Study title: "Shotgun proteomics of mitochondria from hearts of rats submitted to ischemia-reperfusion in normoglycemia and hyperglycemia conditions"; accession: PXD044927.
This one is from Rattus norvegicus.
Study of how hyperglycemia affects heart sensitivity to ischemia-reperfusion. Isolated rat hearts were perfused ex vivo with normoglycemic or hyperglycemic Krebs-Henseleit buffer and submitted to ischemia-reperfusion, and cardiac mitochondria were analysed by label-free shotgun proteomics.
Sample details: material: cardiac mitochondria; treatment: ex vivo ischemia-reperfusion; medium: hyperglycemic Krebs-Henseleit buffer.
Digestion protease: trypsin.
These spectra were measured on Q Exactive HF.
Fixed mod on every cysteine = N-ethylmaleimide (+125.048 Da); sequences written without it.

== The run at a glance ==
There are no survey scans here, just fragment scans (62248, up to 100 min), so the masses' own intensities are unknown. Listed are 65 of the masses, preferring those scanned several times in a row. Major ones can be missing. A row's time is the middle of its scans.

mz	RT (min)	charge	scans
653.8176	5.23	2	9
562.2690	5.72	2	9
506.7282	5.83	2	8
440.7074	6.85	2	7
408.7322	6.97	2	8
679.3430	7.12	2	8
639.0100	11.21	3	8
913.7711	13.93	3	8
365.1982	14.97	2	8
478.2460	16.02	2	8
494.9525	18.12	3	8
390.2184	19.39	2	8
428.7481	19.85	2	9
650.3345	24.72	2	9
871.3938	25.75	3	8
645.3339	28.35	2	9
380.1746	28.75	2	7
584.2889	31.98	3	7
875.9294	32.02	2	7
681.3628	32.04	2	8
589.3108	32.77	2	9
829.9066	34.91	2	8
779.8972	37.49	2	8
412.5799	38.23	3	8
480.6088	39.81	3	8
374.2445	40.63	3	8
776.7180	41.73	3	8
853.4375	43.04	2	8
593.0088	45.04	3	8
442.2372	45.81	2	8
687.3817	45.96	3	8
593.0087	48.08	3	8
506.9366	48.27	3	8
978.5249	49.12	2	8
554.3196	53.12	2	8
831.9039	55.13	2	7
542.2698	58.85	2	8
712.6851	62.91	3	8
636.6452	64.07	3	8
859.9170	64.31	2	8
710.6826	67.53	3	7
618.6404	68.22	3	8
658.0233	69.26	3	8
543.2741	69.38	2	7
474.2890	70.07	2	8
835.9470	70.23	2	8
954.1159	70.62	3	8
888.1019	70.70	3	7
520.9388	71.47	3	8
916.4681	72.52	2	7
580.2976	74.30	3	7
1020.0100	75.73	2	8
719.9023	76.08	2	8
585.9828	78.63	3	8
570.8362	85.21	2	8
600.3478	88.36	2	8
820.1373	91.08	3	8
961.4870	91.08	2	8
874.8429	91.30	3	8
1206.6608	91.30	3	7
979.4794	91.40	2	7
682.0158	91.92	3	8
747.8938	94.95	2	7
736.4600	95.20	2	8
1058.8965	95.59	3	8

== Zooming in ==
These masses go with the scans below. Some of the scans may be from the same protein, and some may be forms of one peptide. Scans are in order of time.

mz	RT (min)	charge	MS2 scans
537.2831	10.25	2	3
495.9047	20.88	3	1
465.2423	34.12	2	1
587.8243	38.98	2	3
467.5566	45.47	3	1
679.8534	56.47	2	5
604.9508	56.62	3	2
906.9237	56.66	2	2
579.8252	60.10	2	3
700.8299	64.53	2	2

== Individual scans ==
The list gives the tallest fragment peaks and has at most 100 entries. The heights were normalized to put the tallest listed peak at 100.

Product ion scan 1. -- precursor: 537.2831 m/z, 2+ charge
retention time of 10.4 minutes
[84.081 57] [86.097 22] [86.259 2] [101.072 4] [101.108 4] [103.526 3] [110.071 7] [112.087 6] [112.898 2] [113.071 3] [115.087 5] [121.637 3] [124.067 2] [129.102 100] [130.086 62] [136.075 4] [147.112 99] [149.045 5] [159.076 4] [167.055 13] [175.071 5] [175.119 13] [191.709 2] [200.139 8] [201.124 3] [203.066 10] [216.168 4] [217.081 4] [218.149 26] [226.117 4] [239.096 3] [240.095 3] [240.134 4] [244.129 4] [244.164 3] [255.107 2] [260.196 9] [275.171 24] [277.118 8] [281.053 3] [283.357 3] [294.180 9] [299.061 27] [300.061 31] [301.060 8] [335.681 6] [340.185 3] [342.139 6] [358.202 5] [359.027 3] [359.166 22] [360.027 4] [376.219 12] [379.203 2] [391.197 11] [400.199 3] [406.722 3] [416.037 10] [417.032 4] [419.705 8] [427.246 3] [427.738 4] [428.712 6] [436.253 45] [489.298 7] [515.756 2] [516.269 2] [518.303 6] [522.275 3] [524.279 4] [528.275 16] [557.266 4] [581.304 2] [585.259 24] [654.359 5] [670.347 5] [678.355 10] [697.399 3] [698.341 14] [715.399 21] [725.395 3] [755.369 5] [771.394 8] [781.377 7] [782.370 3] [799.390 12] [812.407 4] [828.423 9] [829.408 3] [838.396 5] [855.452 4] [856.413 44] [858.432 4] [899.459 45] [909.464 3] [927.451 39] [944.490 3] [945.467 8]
Proposed peptides:
1. SDRPELTGAK (0.99)
Protein: Electron transfer flavoprotein subunit alpha, mitochondrial (Etfa, P13803)
Marked peaks: 147.112 = y1; 218.149 = y2; 275.171 = y3; 376.219 = y4; 489.298 = y5; 715.399 = y7; 358.202 = y7²⁺; 436.253 = y8²⁺; 203.066 = b2; 359.166 = b3; 585.259 = b5; 698.341 = b6; 799.390 = b7; 400.199 = b7²⁺; 856.413 = b8; 428.712 = b8²⁺; 927.451 = b9; 129.102 = y1-H2O; 130.086 = y1-NH3; 200.139 = y2-H2O; 201.124 = y2-NH3; 427.246 = y8-H2O²⁺; 427.738 = y8-NH3²⁺; 342.139 = b3-NH3; 781.377 = b7-H2O; 782.370 = b7-NH3; 391.197 = b7-H2O²⁺; 838.396 = b8-H2O; 419.705 = b8-H2O²⁺; 175.071 = a2; 557.266 = a5; 670.347 = a6; 771.394 = a7; 828.423 = a8; 899.459 = a9; 528.275 = p-H2O²⁺; 159.076 = int. TG; 340.185 = int. PEL; 84.081 = imm. K-NH3; 86.097 = imm. L/I; 101.108 = imm. K; 112.087 = imm. R-NH3

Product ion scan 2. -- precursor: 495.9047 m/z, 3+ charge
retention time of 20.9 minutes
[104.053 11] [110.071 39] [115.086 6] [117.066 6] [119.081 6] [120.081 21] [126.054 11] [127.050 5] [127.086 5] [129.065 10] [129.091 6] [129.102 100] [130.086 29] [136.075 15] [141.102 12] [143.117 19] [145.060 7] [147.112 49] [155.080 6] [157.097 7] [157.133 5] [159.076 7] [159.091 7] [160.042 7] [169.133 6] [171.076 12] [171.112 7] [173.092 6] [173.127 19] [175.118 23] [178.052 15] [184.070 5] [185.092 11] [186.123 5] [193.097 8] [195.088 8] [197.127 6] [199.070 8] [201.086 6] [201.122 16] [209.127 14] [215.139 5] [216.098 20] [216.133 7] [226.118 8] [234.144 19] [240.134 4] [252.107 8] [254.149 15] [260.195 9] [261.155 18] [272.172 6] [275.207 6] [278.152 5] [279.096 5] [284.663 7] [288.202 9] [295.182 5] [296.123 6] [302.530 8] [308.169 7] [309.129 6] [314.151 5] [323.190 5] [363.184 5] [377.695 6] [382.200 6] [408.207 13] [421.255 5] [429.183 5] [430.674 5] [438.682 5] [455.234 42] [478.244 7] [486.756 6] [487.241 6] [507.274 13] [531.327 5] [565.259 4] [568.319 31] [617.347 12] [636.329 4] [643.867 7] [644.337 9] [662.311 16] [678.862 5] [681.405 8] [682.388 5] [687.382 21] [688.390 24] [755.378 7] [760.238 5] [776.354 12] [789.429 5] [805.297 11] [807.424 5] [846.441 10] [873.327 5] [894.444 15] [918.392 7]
Proposed peptides: no confident match

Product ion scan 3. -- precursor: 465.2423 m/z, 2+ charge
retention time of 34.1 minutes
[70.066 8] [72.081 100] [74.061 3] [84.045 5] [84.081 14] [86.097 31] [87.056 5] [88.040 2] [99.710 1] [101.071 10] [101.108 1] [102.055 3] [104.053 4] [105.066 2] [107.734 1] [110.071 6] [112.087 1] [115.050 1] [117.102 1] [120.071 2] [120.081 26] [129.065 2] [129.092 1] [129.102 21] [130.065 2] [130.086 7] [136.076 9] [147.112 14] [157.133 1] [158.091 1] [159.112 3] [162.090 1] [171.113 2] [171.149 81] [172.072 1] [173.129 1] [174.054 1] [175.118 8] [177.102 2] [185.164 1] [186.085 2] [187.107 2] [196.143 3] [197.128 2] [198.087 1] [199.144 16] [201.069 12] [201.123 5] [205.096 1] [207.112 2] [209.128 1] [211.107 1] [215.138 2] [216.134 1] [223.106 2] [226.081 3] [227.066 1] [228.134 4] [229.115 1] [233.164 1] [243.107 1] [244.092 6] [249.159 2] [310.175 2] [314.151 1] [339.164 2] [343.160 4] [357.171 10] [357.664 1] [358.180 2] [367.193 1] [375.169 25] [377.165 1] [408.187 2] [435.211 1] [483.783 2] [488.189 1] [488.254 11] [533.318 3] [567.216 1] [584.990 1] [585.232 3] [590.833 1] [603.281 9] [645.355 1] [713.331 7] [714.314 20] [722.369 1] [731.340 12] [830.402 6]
Proposed peptides:
1. VVQDLCK (0.99)
Protein: Electron transfer flavoprotein subunit alpha, mitochondrial (Etfa, P13803)
Marked peaks: 147.112 = y1; 375.169 = y2; 488.254 = y3; 603.281 = y4; 731.340 = y5; 830.402 = y6; 199.144 = b2; 129.102 = y1-H2O; 130.086 = y1-NH3; 713.331 = y5-H2O; 714.314 = y5-NH3; 357.171 = y5-H2O²⁺; 357.664 = y5-NH3²⁺; 310.175 = b3-NH3; 171.149 = a2; 201.123 = int. DL-CO; 228.134 = int. VQ; 229.115 = int. DL; 244.092 = int. QD; 343.160 = int. VQD; 585.232 = int. QDLC; 72.081 = imm. V; 84.045 = imm. Q-NH3; 84.081 = imm. K-NH3; 86.097 = imm. L/I; 88.040 = imm. D; 101.071 = imm. Q; 101.108 = imm. K

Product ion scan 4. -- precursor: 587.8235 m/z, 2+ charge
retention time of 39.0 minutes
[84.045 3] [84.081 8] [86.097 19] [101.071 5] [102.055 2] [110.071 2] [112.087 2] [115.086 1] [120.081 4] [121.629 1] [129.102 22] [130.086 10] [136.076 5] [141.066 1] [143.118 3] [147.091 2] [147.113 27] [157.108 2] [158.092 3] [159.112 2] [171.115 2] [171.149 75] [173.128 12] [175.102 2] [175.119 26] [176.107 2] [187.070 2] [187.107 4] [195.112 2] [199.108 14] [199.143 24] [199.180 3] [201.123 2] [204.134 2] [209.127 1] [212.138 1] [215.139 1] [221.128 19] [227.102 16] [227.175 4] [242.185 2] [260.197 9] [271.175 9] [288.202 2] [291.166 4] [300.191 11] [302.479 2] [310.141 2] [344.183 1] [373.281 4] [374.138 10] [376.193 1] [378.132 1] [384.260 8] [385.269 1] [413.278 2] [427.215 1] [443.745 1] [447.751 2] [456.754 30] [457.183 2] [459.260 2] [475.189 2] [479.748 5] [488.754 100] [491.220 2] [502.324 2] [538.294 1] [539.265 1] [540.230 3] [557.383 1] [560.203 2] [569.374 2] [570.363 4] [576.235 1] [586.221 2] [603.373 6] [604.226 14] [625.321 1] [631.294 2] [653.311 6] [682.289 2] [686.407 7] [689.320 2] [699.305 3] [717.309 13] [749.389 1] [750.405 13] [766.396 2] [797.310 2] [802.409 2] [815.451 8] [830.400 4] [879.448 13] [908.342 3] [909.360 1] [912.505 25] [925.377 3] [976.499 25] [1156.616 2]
Proposed peptides:
1. VVPEM(ox)TEILK (0.99)
Protein: Electron transfer flavoprotein subunit alpha, mitochondrial (Etfa, P13803)
Marked peaks: 147.113 = y1; 260.197 = y2; 373.281 = y3; 502.324 = y4; 603.373 = y5; 750.405 = y6; 879.448 = y7; 976.499 = y8; 488.754 = y8²⁺; 538.294 = y9²⁺; 199.143 = b2; 129.102 = y1-H2O; 130.086 = y1-NH3; 242.185 = y2-H2O; 686.407 = y6-CH4SO; 815.451 = y7-CH4SO; 912.505 = y8-CH4SO; 456.754 = y8-CH4SO²⁺; 479.748 = y8-H2O²⁺; 171.149 = a2; 199.108 = int. PE-CO; 199.180 = int. IL-CO; 227.102 = int. PE; 227.175 = int. IL; 344.183 = int. TEI; 374.138 = int. PEM(ox); 378.132 = int. EM(ox)T; 475.189 = int. PEM(ox)T; 491.220 = int. M(ox)TEI; 604.226 = int. PEM(ox)TE; 717.309 = int. PEM(ox)TEI; 84.045 = imm. E-H2O; 84.081 = imm. K-NH3; 86.097 = imm. L/I; 102.055 = imm. E
Probable co-eluting peptide: TFQDCYSGK, 2+, precursor 587.25. Ions: 204.134 = y2; 291.166 = y3; 682.289 = y5; 797.310 = y6; 925.377 = y7

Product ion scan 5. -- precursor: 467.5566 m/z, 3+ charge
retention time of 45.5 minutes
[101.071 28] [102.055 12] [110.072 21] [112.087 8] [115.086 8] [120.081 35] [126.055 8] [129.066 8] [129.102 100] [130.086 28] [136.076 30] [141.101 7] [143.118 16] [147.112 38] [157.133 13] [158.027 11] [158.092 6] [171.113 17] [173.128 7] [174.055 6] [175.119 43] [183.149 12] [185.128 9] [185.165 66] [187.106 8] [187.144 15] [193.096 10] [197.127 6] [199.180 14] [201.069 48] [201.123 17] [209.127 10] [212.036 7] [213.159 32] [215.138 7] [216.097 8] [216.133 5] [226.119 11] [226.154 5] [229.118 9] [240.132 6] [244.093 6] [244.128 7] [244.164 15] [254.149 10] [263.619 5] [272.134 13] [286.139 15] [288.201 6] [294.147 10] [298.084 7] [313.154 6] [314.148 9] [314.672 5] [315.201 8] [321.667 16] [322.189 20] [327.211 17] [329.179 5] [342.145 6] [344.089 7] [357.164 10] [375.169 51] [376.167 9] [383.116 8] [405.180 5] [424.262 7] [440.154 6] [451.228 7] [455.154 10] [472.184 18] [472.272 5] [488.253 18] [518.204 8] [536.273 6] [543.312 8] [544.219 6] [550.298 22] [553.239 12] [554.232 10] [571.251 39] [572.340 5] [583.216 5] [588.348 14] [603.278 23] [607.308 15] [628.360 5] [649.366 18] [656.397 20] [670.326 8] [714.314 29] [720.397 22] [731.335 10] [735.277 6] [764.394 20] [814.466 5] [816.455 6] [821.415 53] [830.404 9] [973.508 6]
Against scan 3, this peptide measures about 471.18 Da heavier. Recurring here: scan 3's y1, y2, y3, y4, y5 and y6. Moved by the same mass: scan 3's b2 to 670.326 (b5 here).
Proposed peptides:
1. CDKVVQDLCK (0.99)
Protein: Electron transfer flavoprotein subunit alpha, mitochondrial (Etfa, P13803)
Marked peaks: 147.112 = y1; 375.169 = y2; 488.253 = y3; 603.278 = y4; 731.335 = y5; 830.404 = y6; 344.089 = b2; 472.184 = b3; 571.251 = b4; 670.326 = b5; 129.102 = y1-H2O; 130.086 = y1-NH3; 714.314 = y5-NH3; 357.164 = y5-H2O²⁺; 455.154 = b3-NH3; 553.239 = b4-H2O; 554.232 = b4-NH3; 201.069 = a1; 101.071 = imm. Q

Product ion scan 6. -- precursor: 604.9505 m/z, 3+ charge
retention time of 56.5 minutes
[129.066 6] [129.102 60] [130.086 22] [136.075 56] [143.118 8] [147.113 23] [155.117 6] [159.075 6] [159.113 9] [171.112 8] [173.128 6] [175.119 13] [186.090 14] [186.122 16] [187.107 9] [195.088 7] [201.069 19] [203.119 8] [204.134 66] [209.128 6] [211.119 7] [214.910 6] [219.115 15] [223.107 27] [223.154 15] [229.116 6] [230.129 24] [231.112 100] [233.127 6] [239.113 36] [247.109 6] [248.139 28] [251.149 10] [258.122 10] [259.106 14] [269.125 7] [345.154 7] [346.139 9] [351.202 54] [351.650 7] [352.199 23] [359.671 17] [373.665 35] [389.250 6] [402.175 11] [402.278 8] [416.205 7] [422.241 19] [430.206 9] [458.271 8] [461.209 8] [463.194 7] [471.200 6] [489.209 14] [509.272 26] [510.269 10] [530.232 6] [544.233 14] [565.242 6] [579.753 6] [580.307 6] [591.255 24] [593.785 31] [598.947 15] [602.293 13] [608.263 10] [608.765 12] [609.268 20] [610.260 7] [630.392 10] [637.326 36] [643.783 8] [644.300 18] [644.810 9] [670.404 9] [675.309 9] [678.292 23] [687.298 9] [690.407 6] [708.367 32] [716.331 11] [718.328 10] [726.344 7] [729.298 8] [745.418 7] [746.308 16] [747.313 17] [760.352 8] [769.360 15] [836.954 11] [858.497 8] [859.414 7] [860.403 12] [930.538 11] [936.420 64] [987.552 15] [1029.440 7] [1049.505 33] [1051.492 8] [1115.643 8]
Proposed peptides:
1. QFSYTHICAGASAFGK (0.99)
Protein: Electron transfer flavoprotein subunit alpha, mitochondrial (Etfa, P13803)
Marked peaks: 147.113 = y1; 204.134 = y2; 351.202 = y3; 422.241 = y4; 509.272 = y5; 580.307 = y6; 637.326 = y7; 708.367 = y8; 936.420 = y9; 1049.505 = y10; 593.785 = y11²⁺; 644.300 = y12²⁺; 769.360 = y14²⁺; 129.102 = y1-H2O; 130.086 = y1-NH3; 186.122 = y2-H2O; 187.107 = y2-NH3; 760.352 = y14-H2O²⁺; 258.122 = b2-H2O; 259.106 = b2-NH3; 345.154 = b3-H2O; 346.139 = b3-NH3; 609.268 = b5-H2O; 610.260 = b5-NH3; 747.313 = b6-NH3; 373.665 = b6-H2O²⁺; 859.414 = b7-H2O; 860.403 = b7-NH3; 430.206 = b7-H2O²⁺; 544.233 = b8-H2O²⁺; 579.753 = b9-H2O²⁺; 608.263 = b10-H2O²⁺; 608.765 = b10-NH3²⁺; 643.783 = b11-H2O²⁺; 687.298 = b12-H2O²⁺; 248.139 = a2; 598.947 = p-H2O³⁺; 129.066 = int. AG; 159.075 = int. AS; 211.119 = int. TH-CO; 223.154 = int. HI-CO; 239.113 = int. TH; 251.149 = int. HI; 352.199 = int. THI; 402.175 = int. YTH; 489.209 = int. SYTH; 136.075 = imm. Y

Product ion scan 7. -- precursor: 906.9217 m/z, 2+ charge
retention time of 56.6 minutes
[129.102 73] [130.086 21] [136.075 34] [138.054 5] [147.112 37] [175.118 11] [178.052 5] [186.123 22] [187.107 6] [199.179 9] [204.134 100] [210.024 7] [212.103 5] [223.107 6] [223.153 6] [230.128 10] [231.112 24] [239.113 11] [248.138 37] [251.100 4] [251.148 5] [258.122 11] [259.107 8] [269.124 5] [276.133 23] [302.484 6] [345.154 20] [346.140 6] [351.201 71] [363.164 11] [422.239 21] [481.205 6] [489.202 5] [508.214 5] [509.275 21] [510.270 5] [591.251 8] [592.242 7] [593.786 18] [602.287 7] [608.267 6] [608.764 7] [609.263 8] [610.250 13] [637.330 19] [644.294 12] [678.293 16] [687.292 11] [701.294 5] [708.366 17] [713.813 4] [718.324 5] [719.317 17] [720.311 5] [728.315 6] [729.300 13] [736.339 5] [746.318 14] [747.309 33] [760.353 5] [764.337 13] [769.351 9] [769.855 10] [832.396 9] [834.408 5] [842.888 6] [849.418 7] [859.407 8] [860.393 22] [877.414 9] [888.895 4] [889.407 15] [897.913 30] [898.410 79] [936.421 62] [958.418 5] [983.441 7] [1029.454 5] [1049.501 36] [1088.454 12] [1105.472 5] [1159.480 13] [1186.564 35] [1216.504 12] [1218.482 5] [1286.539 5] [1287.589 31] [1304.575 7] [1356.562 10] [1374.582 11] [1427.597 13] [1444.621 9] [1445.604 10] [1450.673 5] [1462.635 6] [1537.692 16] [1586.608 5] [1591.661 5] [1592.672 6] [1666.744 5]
Same neutral mass as scan 6, in a different charge state and at about the same time. Recurring here: that scan's y4, y5, y7, y8, y9, y10, y11²⁺ and y14²⁺.
Proposed peptides:
1. QFSYTHICAGASAFGK (0.99)
Protein: Electron transfer flavoprotein subunit alpha, mitochondrial (Etfa, P13803)
Marked peaks: 147.112 = y1; 204.134 = y2; 351.201 = y3; 422.239 = y4; 509.275 = y5; 637.330 = y7; 708.366 = y8; 936.421 = y9; 1049.501 = y10; 1186.564 = y11; 593.786 = y11²⁺; 1450.673 = y13; 1537.692 = y14; 769.351 = y14²⁺; 842.888 = y15²⁺; 276.133 = b2; 363.164 = b3; 764.337 = b6; 877.414 = b7; 1105.472 = b8; 1304.575 = b11; 1462.635 = b13; 129.102 = y1-H2O; 130.086 = y1-NH3; 186.123 = y2-H2O; 187.107 = y2-NH3; 760.353 = y14-H2O²⁺; 258.122 = b2-H2O; 259.107 = b2-NH3; 345.154 = b3-H2O; 346.140 = b3-NH3; 508.214 = b4-H2O; 609.263 = b5-H2O; 610.250 = b5-NH3; 746.318 = b6-H2O; 747.309 = b6-NH3; 859.407 = b7-H2O; 860.393 = b7-NH3; 1088.454 = b8-NH3; 1159.480 = b9-NH3; 1216.504 = b10-NH3; 608.267 = b10-H2O²⁺; 1374.582 = b12-NH3; 687.292 = b12-H2O²⁺; 1444.621 = b13-H2O; 1445.604 = b13-NH3; 1592.672 = b14-NH3; 248.138 = a2; 736.339 = a6; 849.418 = a7; 897.913 = p-H2O²⁺; 898.410 = p-NH3²⁺; 223.107 = int. SY-CO; 223.153 = int. HI-CO; 239.113 = int. TH; 251.100 = int. SY; 251.148 = int. HI; 136.075 = imm. Y; 608.764 = b10-H2O²⁺ iso1; 769.855 = y14²⁺ iso1

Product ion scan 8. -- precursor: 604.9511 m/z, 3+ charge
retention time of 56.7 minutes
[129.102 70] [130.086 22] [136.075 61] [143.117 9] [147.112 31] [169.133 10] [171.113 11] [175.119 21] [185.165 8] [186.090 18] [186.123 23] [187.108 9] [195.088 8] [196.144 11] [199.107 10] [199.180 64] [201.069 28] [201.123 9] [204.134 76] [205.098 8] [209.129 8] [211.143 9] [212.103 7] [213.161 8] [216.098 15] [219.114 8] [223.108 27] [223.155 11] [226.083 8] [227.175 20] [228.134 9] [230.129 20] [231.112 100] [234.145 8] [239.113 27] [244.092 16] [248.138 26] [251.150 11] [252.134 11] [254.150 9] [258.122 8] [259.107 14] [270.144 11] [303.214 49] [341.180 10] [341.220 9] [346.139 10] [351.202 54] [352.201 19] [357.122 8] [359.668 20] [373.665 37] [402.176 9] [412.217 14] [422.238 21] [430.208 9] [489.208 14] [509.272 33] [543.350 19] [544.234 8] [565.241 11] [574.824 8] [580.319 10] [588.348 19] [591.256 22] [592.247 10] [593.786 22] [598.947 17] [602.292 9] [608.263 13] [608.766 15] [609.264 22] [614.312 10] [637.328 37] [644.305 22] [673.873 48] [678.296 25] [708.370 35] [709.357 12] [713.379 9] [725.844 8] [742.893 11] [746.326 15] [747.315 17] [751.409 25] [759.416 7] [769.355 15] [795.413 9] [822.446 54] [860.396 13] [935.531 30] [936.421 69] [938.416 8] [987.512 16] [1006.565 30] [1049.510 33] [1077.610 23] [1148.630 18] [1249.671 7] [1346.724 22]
Same precursor as scan 6 and at about the same time. The peaks in common include that scan's y5, y7, y8, y9, y10, y11²⁺, y12²⁺ and y14²⁺.
Proposed peptides:
1. QFSYTHICAGASAFGK (0.99)
Protein: Electron transfer flavoprotein subunit alpha, mitochondrial (Etfa, P13803)
Marked peaks: 147.112 = y1; 204.134 = y2; 351.202 = y3; 422.238 = y4; 509.272 = y5; 637.328 = y7; 708.370 = y8; 936.421 = y9; 1049.510 = y10; 593.786 = y11²⁺; 644.305 = y12²⁺; 725.844 = y13²⁺; 769.355 = y14²⁺; 129.102 = y1-H2O; 130.086 = y1-NH3; 186.123 = y2-H2O; 187.108 = y2-NH3; 258.122 = b2-H2O; 259.107 = b2-NH3; 346.139 = b3-NH3; 609.264 = b5-H2O; 746.326 = b6-H2O; 747.315 = b6-NH3; 373.665 = b6-H2O²⁺; 860.396 = b7-NH3; 430.208 = b7-H2O²⁺; 544.234 = b8-H2O²⁺; 608.263 = b10-H2O²⁺; 608.766 = b10-NH3²⁺; 248.138 = a2; 598.947 = p-H2O³⁺; 216.098 = int. GAS; 357.122 = int. CAG; 402.176 = int. YTH; 489.208 = int. SYTH; 136.075 = imm. Y

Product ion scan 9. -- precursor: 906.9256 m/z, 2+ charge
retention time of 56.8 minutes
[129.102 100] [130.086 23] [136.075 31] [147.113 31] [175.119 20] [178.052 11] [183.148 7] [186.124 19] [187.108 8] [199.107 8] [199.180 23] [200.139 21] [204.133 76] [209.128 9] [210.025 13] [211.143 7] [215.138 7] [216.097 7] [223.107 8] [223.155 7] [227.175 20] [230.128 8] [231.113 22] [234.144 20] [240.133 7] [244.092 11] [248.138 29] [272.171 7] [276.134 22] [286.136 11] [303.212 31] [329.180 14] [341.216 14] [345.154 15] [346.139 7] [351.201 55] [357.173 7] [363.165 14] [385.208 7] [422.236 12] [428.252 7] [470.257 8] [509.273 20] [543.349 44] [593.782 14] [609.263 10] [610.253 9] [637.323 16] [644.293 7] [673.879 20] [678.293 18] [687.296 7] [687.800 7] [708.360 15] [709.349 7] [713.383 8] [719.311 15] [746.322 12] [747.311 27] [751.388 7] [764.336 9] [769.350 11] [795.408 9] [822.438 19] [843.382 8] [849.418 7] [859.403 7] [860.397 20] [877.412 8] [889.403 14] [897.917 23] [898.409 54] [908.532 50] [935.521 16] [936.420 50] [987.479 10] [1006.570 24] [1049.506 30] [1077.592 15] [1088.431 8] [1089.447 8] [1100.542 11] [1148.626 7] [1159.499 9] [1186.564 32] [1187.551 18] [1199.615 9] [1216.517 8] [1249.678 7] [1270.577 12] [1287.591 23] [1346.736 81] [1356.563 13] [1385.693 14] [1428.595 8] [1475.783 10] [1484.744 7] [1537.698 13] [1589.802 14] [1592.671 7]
The same neutral mass as scan 8, at another charge and at about the same time. Shared peaks include that scan's y4, y5, y7, y8, y9, y10, y11²⁺ and y14²⁺.
Proposed peptides:
1. QFSYTHICAGASAFGK (0.99)
Protein: Electron transfer flavoprotein subunit alpha, mitochondrial (Etfa, P13803)
Marked peaks: 147.113 = y1; 204.133 = y2; 351.201 = y3; 422.236 = y4; 509.273 = y5; 637.323 = y7; 708.360 = y8; 936.420 = y9; 1049.506 = y10; 1186.564 = y11; 593.782 = y11²⁺; 1287.591 = y12; 1537.698 = y14; 769.350 = y14²⁺; 276.134 = b2; 363.165 = b3; 764.336 = b6; 877.412 = b7; 129.102 = y1-H2O; 130.086 = y1-NH3; 186.124 = y2-H2O; 187.108 = y2-NH3; 1270.577 = y12-NH3; 345.154 = b3-H2O; 346.139 = b3-NH3; 609.263 = b5-H2O; 610.253 = b5-NH3; 746.322 = b6-H2O; 747.311 = b6-NH3; 859.403 = b7-H2O; 860.397 = b7-NH3; 1088.431 = b8-NH3; 1159.499 = b9-NH3; 1216.517 = b10-NH3; 687.296 = b12-H2O²⁺; 687.800 = b12-NH3²⁺; 1592.671 = b14-NH3; 248.138 = a2; 849.418 = a7; 897.917 = p-H2O²⁺; 898.409 = p-NH3²⁺; 216.097 = int. GAS; 136.075 = imm. Y

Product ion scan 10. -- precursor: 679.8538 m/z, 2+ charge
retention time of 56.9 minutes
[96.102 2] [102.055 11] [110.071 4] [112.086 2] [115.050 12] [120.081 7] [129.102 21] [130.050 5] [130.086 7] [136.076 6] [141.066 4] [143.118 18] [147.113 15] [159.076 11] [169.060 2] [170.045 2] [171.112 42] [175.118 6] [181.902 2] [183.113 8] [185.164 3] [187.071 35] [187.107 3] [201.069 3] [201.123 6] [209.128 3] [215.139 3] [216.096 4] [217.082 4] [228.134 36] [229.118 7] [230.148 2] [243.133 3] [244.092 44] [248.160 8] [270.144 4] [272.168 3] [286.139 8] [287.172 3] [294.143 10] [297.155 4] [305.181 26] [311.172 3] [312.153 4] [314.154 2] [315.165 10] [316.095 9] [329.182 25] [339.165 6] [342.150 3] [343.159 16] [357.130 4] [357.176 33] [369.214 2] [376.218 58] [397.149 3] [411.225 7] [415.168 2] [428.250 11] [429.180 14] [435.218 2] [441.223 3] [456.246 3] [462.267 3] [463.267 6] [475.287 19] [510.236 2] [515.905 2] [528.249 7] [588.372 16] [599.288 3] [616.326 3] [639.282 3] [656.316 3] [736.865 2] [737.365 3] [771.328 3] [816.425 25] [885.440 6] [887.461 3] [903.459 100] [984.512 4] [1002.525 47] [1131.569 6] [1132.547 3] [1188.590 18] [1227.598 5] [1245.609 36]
Proposed peptides:
1. LGGEVSCLVAGTK (0.99)
Protein: Electron transfer flavoprotein subunit alpha, mitochondrial (Etfa, P13803)
Marked peaks: 147.113 = y1; 248.160 = y2; 305.181 = y3; 376.218 = y4; 475.287 = y5; 588.372 = y6; 816.425 = y7; 903.459 = y8; 1002.525 = y9; 1131.569 = y10; 1188.590 = y11; 1245.609 = y12; 171.112 = b2; 228.134 = b3; 357.176 = b4; 456.246 = b5; 771.328 = b7; 129.102 = y1-H2O; 130.086 = y1-NH3; 230.148 = y2-H2O; 287.172 = y3-H2O; 885.440 = y8-H2O; 984.512 = y9-H2O; 1227.598 = y12-H2O; 339.165 = b4-H2O; 143.118 = a2; 329.182 = a4; 428.250 = a5; 115.050 = int. GG; 141.066 = int. GT-H2O; 159.076 = int. GT; 169.060 = int. GE-H2O; 187.071 = int. GE; 187.107 = int. VS; 201.123 = int. EV-CO; 229.118 = int. EV; 244.092 = int. GGE; 286.139 = int. GEV; 314.154 = int. CL-CO; 316.095 = int. SC; 342.150 = int. CL; 343.159 = int. GGEV; 429.180 = int. SCL; 528.249 = int. VSCL; 102.055 = imm. E

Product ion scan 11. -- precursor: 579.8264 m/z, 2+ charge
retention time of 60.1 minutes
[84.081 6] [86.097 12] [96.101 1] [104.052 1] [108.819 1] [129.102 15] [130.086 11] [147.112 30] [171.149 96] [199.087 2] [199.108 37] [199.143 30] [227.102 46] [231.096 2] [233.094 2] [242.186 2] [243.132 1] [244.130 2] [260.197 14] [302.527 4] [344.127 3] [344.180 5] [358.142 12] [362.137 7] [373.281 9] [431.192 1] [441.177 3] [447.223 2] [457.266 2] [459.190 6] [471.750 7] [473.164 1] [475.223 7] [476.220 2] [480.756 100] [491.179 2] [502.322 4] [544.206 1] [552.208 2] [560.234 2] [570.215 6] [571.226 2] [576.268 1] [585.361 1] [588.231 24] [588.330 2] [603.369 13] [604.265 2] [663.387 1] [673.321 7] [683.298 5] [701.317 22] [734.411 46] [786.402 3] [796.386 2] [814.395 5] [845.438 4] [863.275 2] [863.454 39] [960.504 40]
Relative to scan 4, the neutral mass is about 15.99 Da lighter. Shared peaks include scan 4's b2, y1, y2, y3, y4 and y5. Shifted by that mass, divided by the ion's charge: that scan's y6 to 734.411, y7 to 863.454, y8 to 960.504, y8²⁺ to 480.756.
Proposed peptides:
1. VVPEMTEILK (0.99)
Protein: Electron transfer flavoprotein subunit alpha, mitochondrial (Etfa, P13803)
Marked peaks: 147.112 = y1; 260.197 = y2; 373.281 = y3; 502.322 = y4; 603.369 = y5; 734.411 = y6; 863.454 = y7; 960.504 = y8; 480.756 = y8²⁺; 199.143 = b2; 129.102 = y1-H2O; 130.086 = y1-NH3; 242.186 = y2-H2O; 585.361 = y5-H2O; 845.438 = y7-H2O; 471.750 = y8-H2O²⁺; 171.149 = a2; 199.108 = int. PE-CO; 227.102 = int. PE; 231.096 = int. TE; 233.094 = int. MT; 243.132 = int. EI; 344.127 = int. EMT-H2O; 344.180 = int. TEI; 358.142 = int. PEM; 362.137 = int. EMT; 457.266 = int. TEIL; 459.190 = int. PEMT; 475.223 = int. MTEI; 491.179 = int. EMTE; 588.231 = int. PEMTE; 701.317 = int. PEMTEI; 84.081 = imm. K-NH3; 86.097 = imm. L/I; 104.052 = imm. M

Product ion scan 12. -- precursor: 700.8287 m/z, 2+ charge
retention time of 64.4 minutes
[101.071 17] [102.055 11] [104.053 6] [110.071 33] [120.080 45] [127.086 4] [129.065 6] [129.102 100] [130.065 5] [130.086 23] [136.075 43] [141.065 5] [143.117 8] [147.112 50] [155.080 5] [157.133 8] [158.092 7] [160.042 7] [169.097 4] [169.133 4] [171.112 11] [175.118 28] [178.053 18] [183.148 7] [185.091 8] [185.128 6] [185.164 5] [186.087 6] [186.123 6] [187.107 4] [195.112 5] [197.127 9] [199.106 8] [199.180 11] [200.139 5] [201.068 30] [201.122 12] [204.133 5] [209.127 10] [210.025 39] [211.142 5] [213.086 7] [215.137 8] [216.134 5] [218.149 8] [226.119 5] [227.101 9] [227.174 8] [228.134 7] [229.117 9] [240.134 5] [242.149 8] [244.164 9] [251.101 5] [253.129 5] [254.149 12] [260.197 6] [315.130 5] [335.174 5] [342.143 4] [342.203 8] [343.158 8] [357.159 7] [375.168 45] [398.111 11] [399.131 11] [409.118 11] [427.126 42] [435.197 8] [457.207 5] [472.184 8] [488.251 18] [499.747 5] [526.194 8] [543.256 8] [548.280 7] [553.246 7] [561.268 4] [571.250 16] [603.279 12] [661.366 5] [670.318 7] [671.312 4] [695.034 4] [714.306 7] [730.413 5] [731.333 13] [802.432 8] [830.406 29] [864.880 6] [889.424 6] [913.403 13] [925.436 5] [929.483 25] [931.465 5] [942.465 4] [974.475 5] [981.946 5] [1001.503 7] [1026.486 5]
Same neutral mass as scan 5, at another charge, but 19 min later. Recurring here: scan 5's b4, b5, y1, y2, y3, y4, y5 and y6.
Proposed peptides:
1. CDKVVQDLCK (0.99)
Protein: Electron transfer flavoprotein subunit alpha, mitochondrial (Etfa, P13803)
Marked peaks: 147.112 = y1; 375.168 = y2; 488.251 = y3; 603.279 = y4; 731.333 = y5; 830.406 = y6; 929.483 = y7; 472.184 = b3; 571.250 = b4; 670.318 = b5; 913.403 = b7; 457.207 = b7²⁺; 1026.486 = b8; 129.102 = y1-H2O; 130.086 = y1-NH3; 357.159 = y2-H2O; 714.306 = y5-NH3; 553.246 = b4-H2O; 201.068 = a1; 543.256 = a4; 343.158 = int. VQD; 101.071 = imm. Q

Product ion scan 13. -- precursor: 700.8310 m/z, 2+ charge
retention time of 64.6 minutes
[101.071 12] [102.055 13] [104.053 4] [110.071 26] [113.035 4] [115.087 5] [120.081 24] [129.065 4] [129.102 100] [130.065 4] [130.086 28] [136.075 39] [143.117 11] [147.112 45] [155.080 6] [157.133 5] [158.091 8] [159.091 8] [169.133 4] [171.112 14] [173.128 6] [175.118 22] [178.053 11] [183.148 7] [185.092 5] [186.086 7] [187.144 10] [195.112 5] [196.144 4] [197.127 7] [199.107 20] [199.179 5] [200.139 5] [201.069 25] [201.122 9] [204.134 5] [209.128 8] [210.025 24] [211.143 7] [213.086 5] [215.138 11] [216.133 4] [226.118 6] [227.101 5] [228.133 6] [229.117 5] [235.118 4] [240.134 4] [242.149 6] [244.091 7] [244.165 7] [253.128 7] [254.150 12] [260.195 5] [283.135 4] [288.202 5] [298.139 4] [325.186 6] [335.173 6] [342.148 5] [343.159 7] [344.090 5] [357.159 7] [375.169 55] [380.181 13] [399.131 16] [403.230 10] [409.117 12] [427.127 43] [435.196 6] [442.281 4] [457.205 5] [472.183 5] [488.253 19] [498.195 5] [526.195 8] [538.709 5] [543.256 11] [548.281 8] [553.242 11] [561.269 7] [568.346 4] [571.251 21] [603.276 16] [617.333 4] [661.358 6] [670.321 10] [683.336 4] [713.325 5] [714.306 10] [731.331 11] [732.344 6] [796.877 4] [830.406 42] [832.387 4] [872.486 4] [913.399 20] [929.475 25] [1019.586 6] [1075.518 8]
Same neutral mass as scan 5, at another charge, but 19 min later. Shared peaks include that scan's b4, b5, y1, y2, y3, y4, y5 and y6.
Proposed peptides:
1. CDKVVQDLCK (0.99)
Protein: Electron transfer flavoprotein subunit alpha, mitochondrial (Etfa, P13803)
Marked peaks: 147.112 = y1; 375.169 = y2; 488.253 = y3; 603.276 = y4; 731.331 = y5; 830.406 = y6; 929.475 = y7; 344.090 = b2; 472.183 = b3; 571.251 = b4; 670.321 = b5; 913.399 = b7; 457.205 = b7²⁺; 129.102 = y1-H2O; 130.086 = y1-NH3; 357.159 = y2-H2O; 713.325 = y5-H2O; 714.306 = y5-NH3; 553.242 = b4-H2O; 201.069 = a1; 543.256 = a4; 343.159 = int. VQD; 101.071 = imm. Q

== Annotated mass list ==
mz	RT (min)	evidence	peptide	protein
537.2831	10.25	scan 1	SDRPELTGAK	Etfa
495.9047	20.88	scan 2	unknown	-
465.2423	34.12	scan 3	VVQDLCK	Etfa
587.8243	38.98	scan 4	VVPEM(ox)TEILK	Etfa
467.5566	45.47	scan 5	CDKVVQDLCK	Etfa
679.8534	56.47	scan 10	LGGEVSCLVAGTK	Etfa
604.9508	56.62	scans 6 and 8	QFSYTHICAGASAFGK	Etfa
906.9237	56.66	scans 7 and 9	QFSYTHICAGASAFGK	Etfa
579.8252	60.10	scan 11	VVPEMTEILK	Etfa
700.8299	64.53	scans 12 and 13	CDKVVQDLCK	Etfa

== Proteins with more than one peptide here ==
- Scans 1, 3, 4, 5, 6, 7, 8, 9, 10, 11, 12 and 13: 6 peptides of Electron transfer flavoprotein subunit alpha, mitochondrial (Etfa, P13803). These scans cover residues 47-69, 102-117, 207-216 and 322-331 of its 333 residues.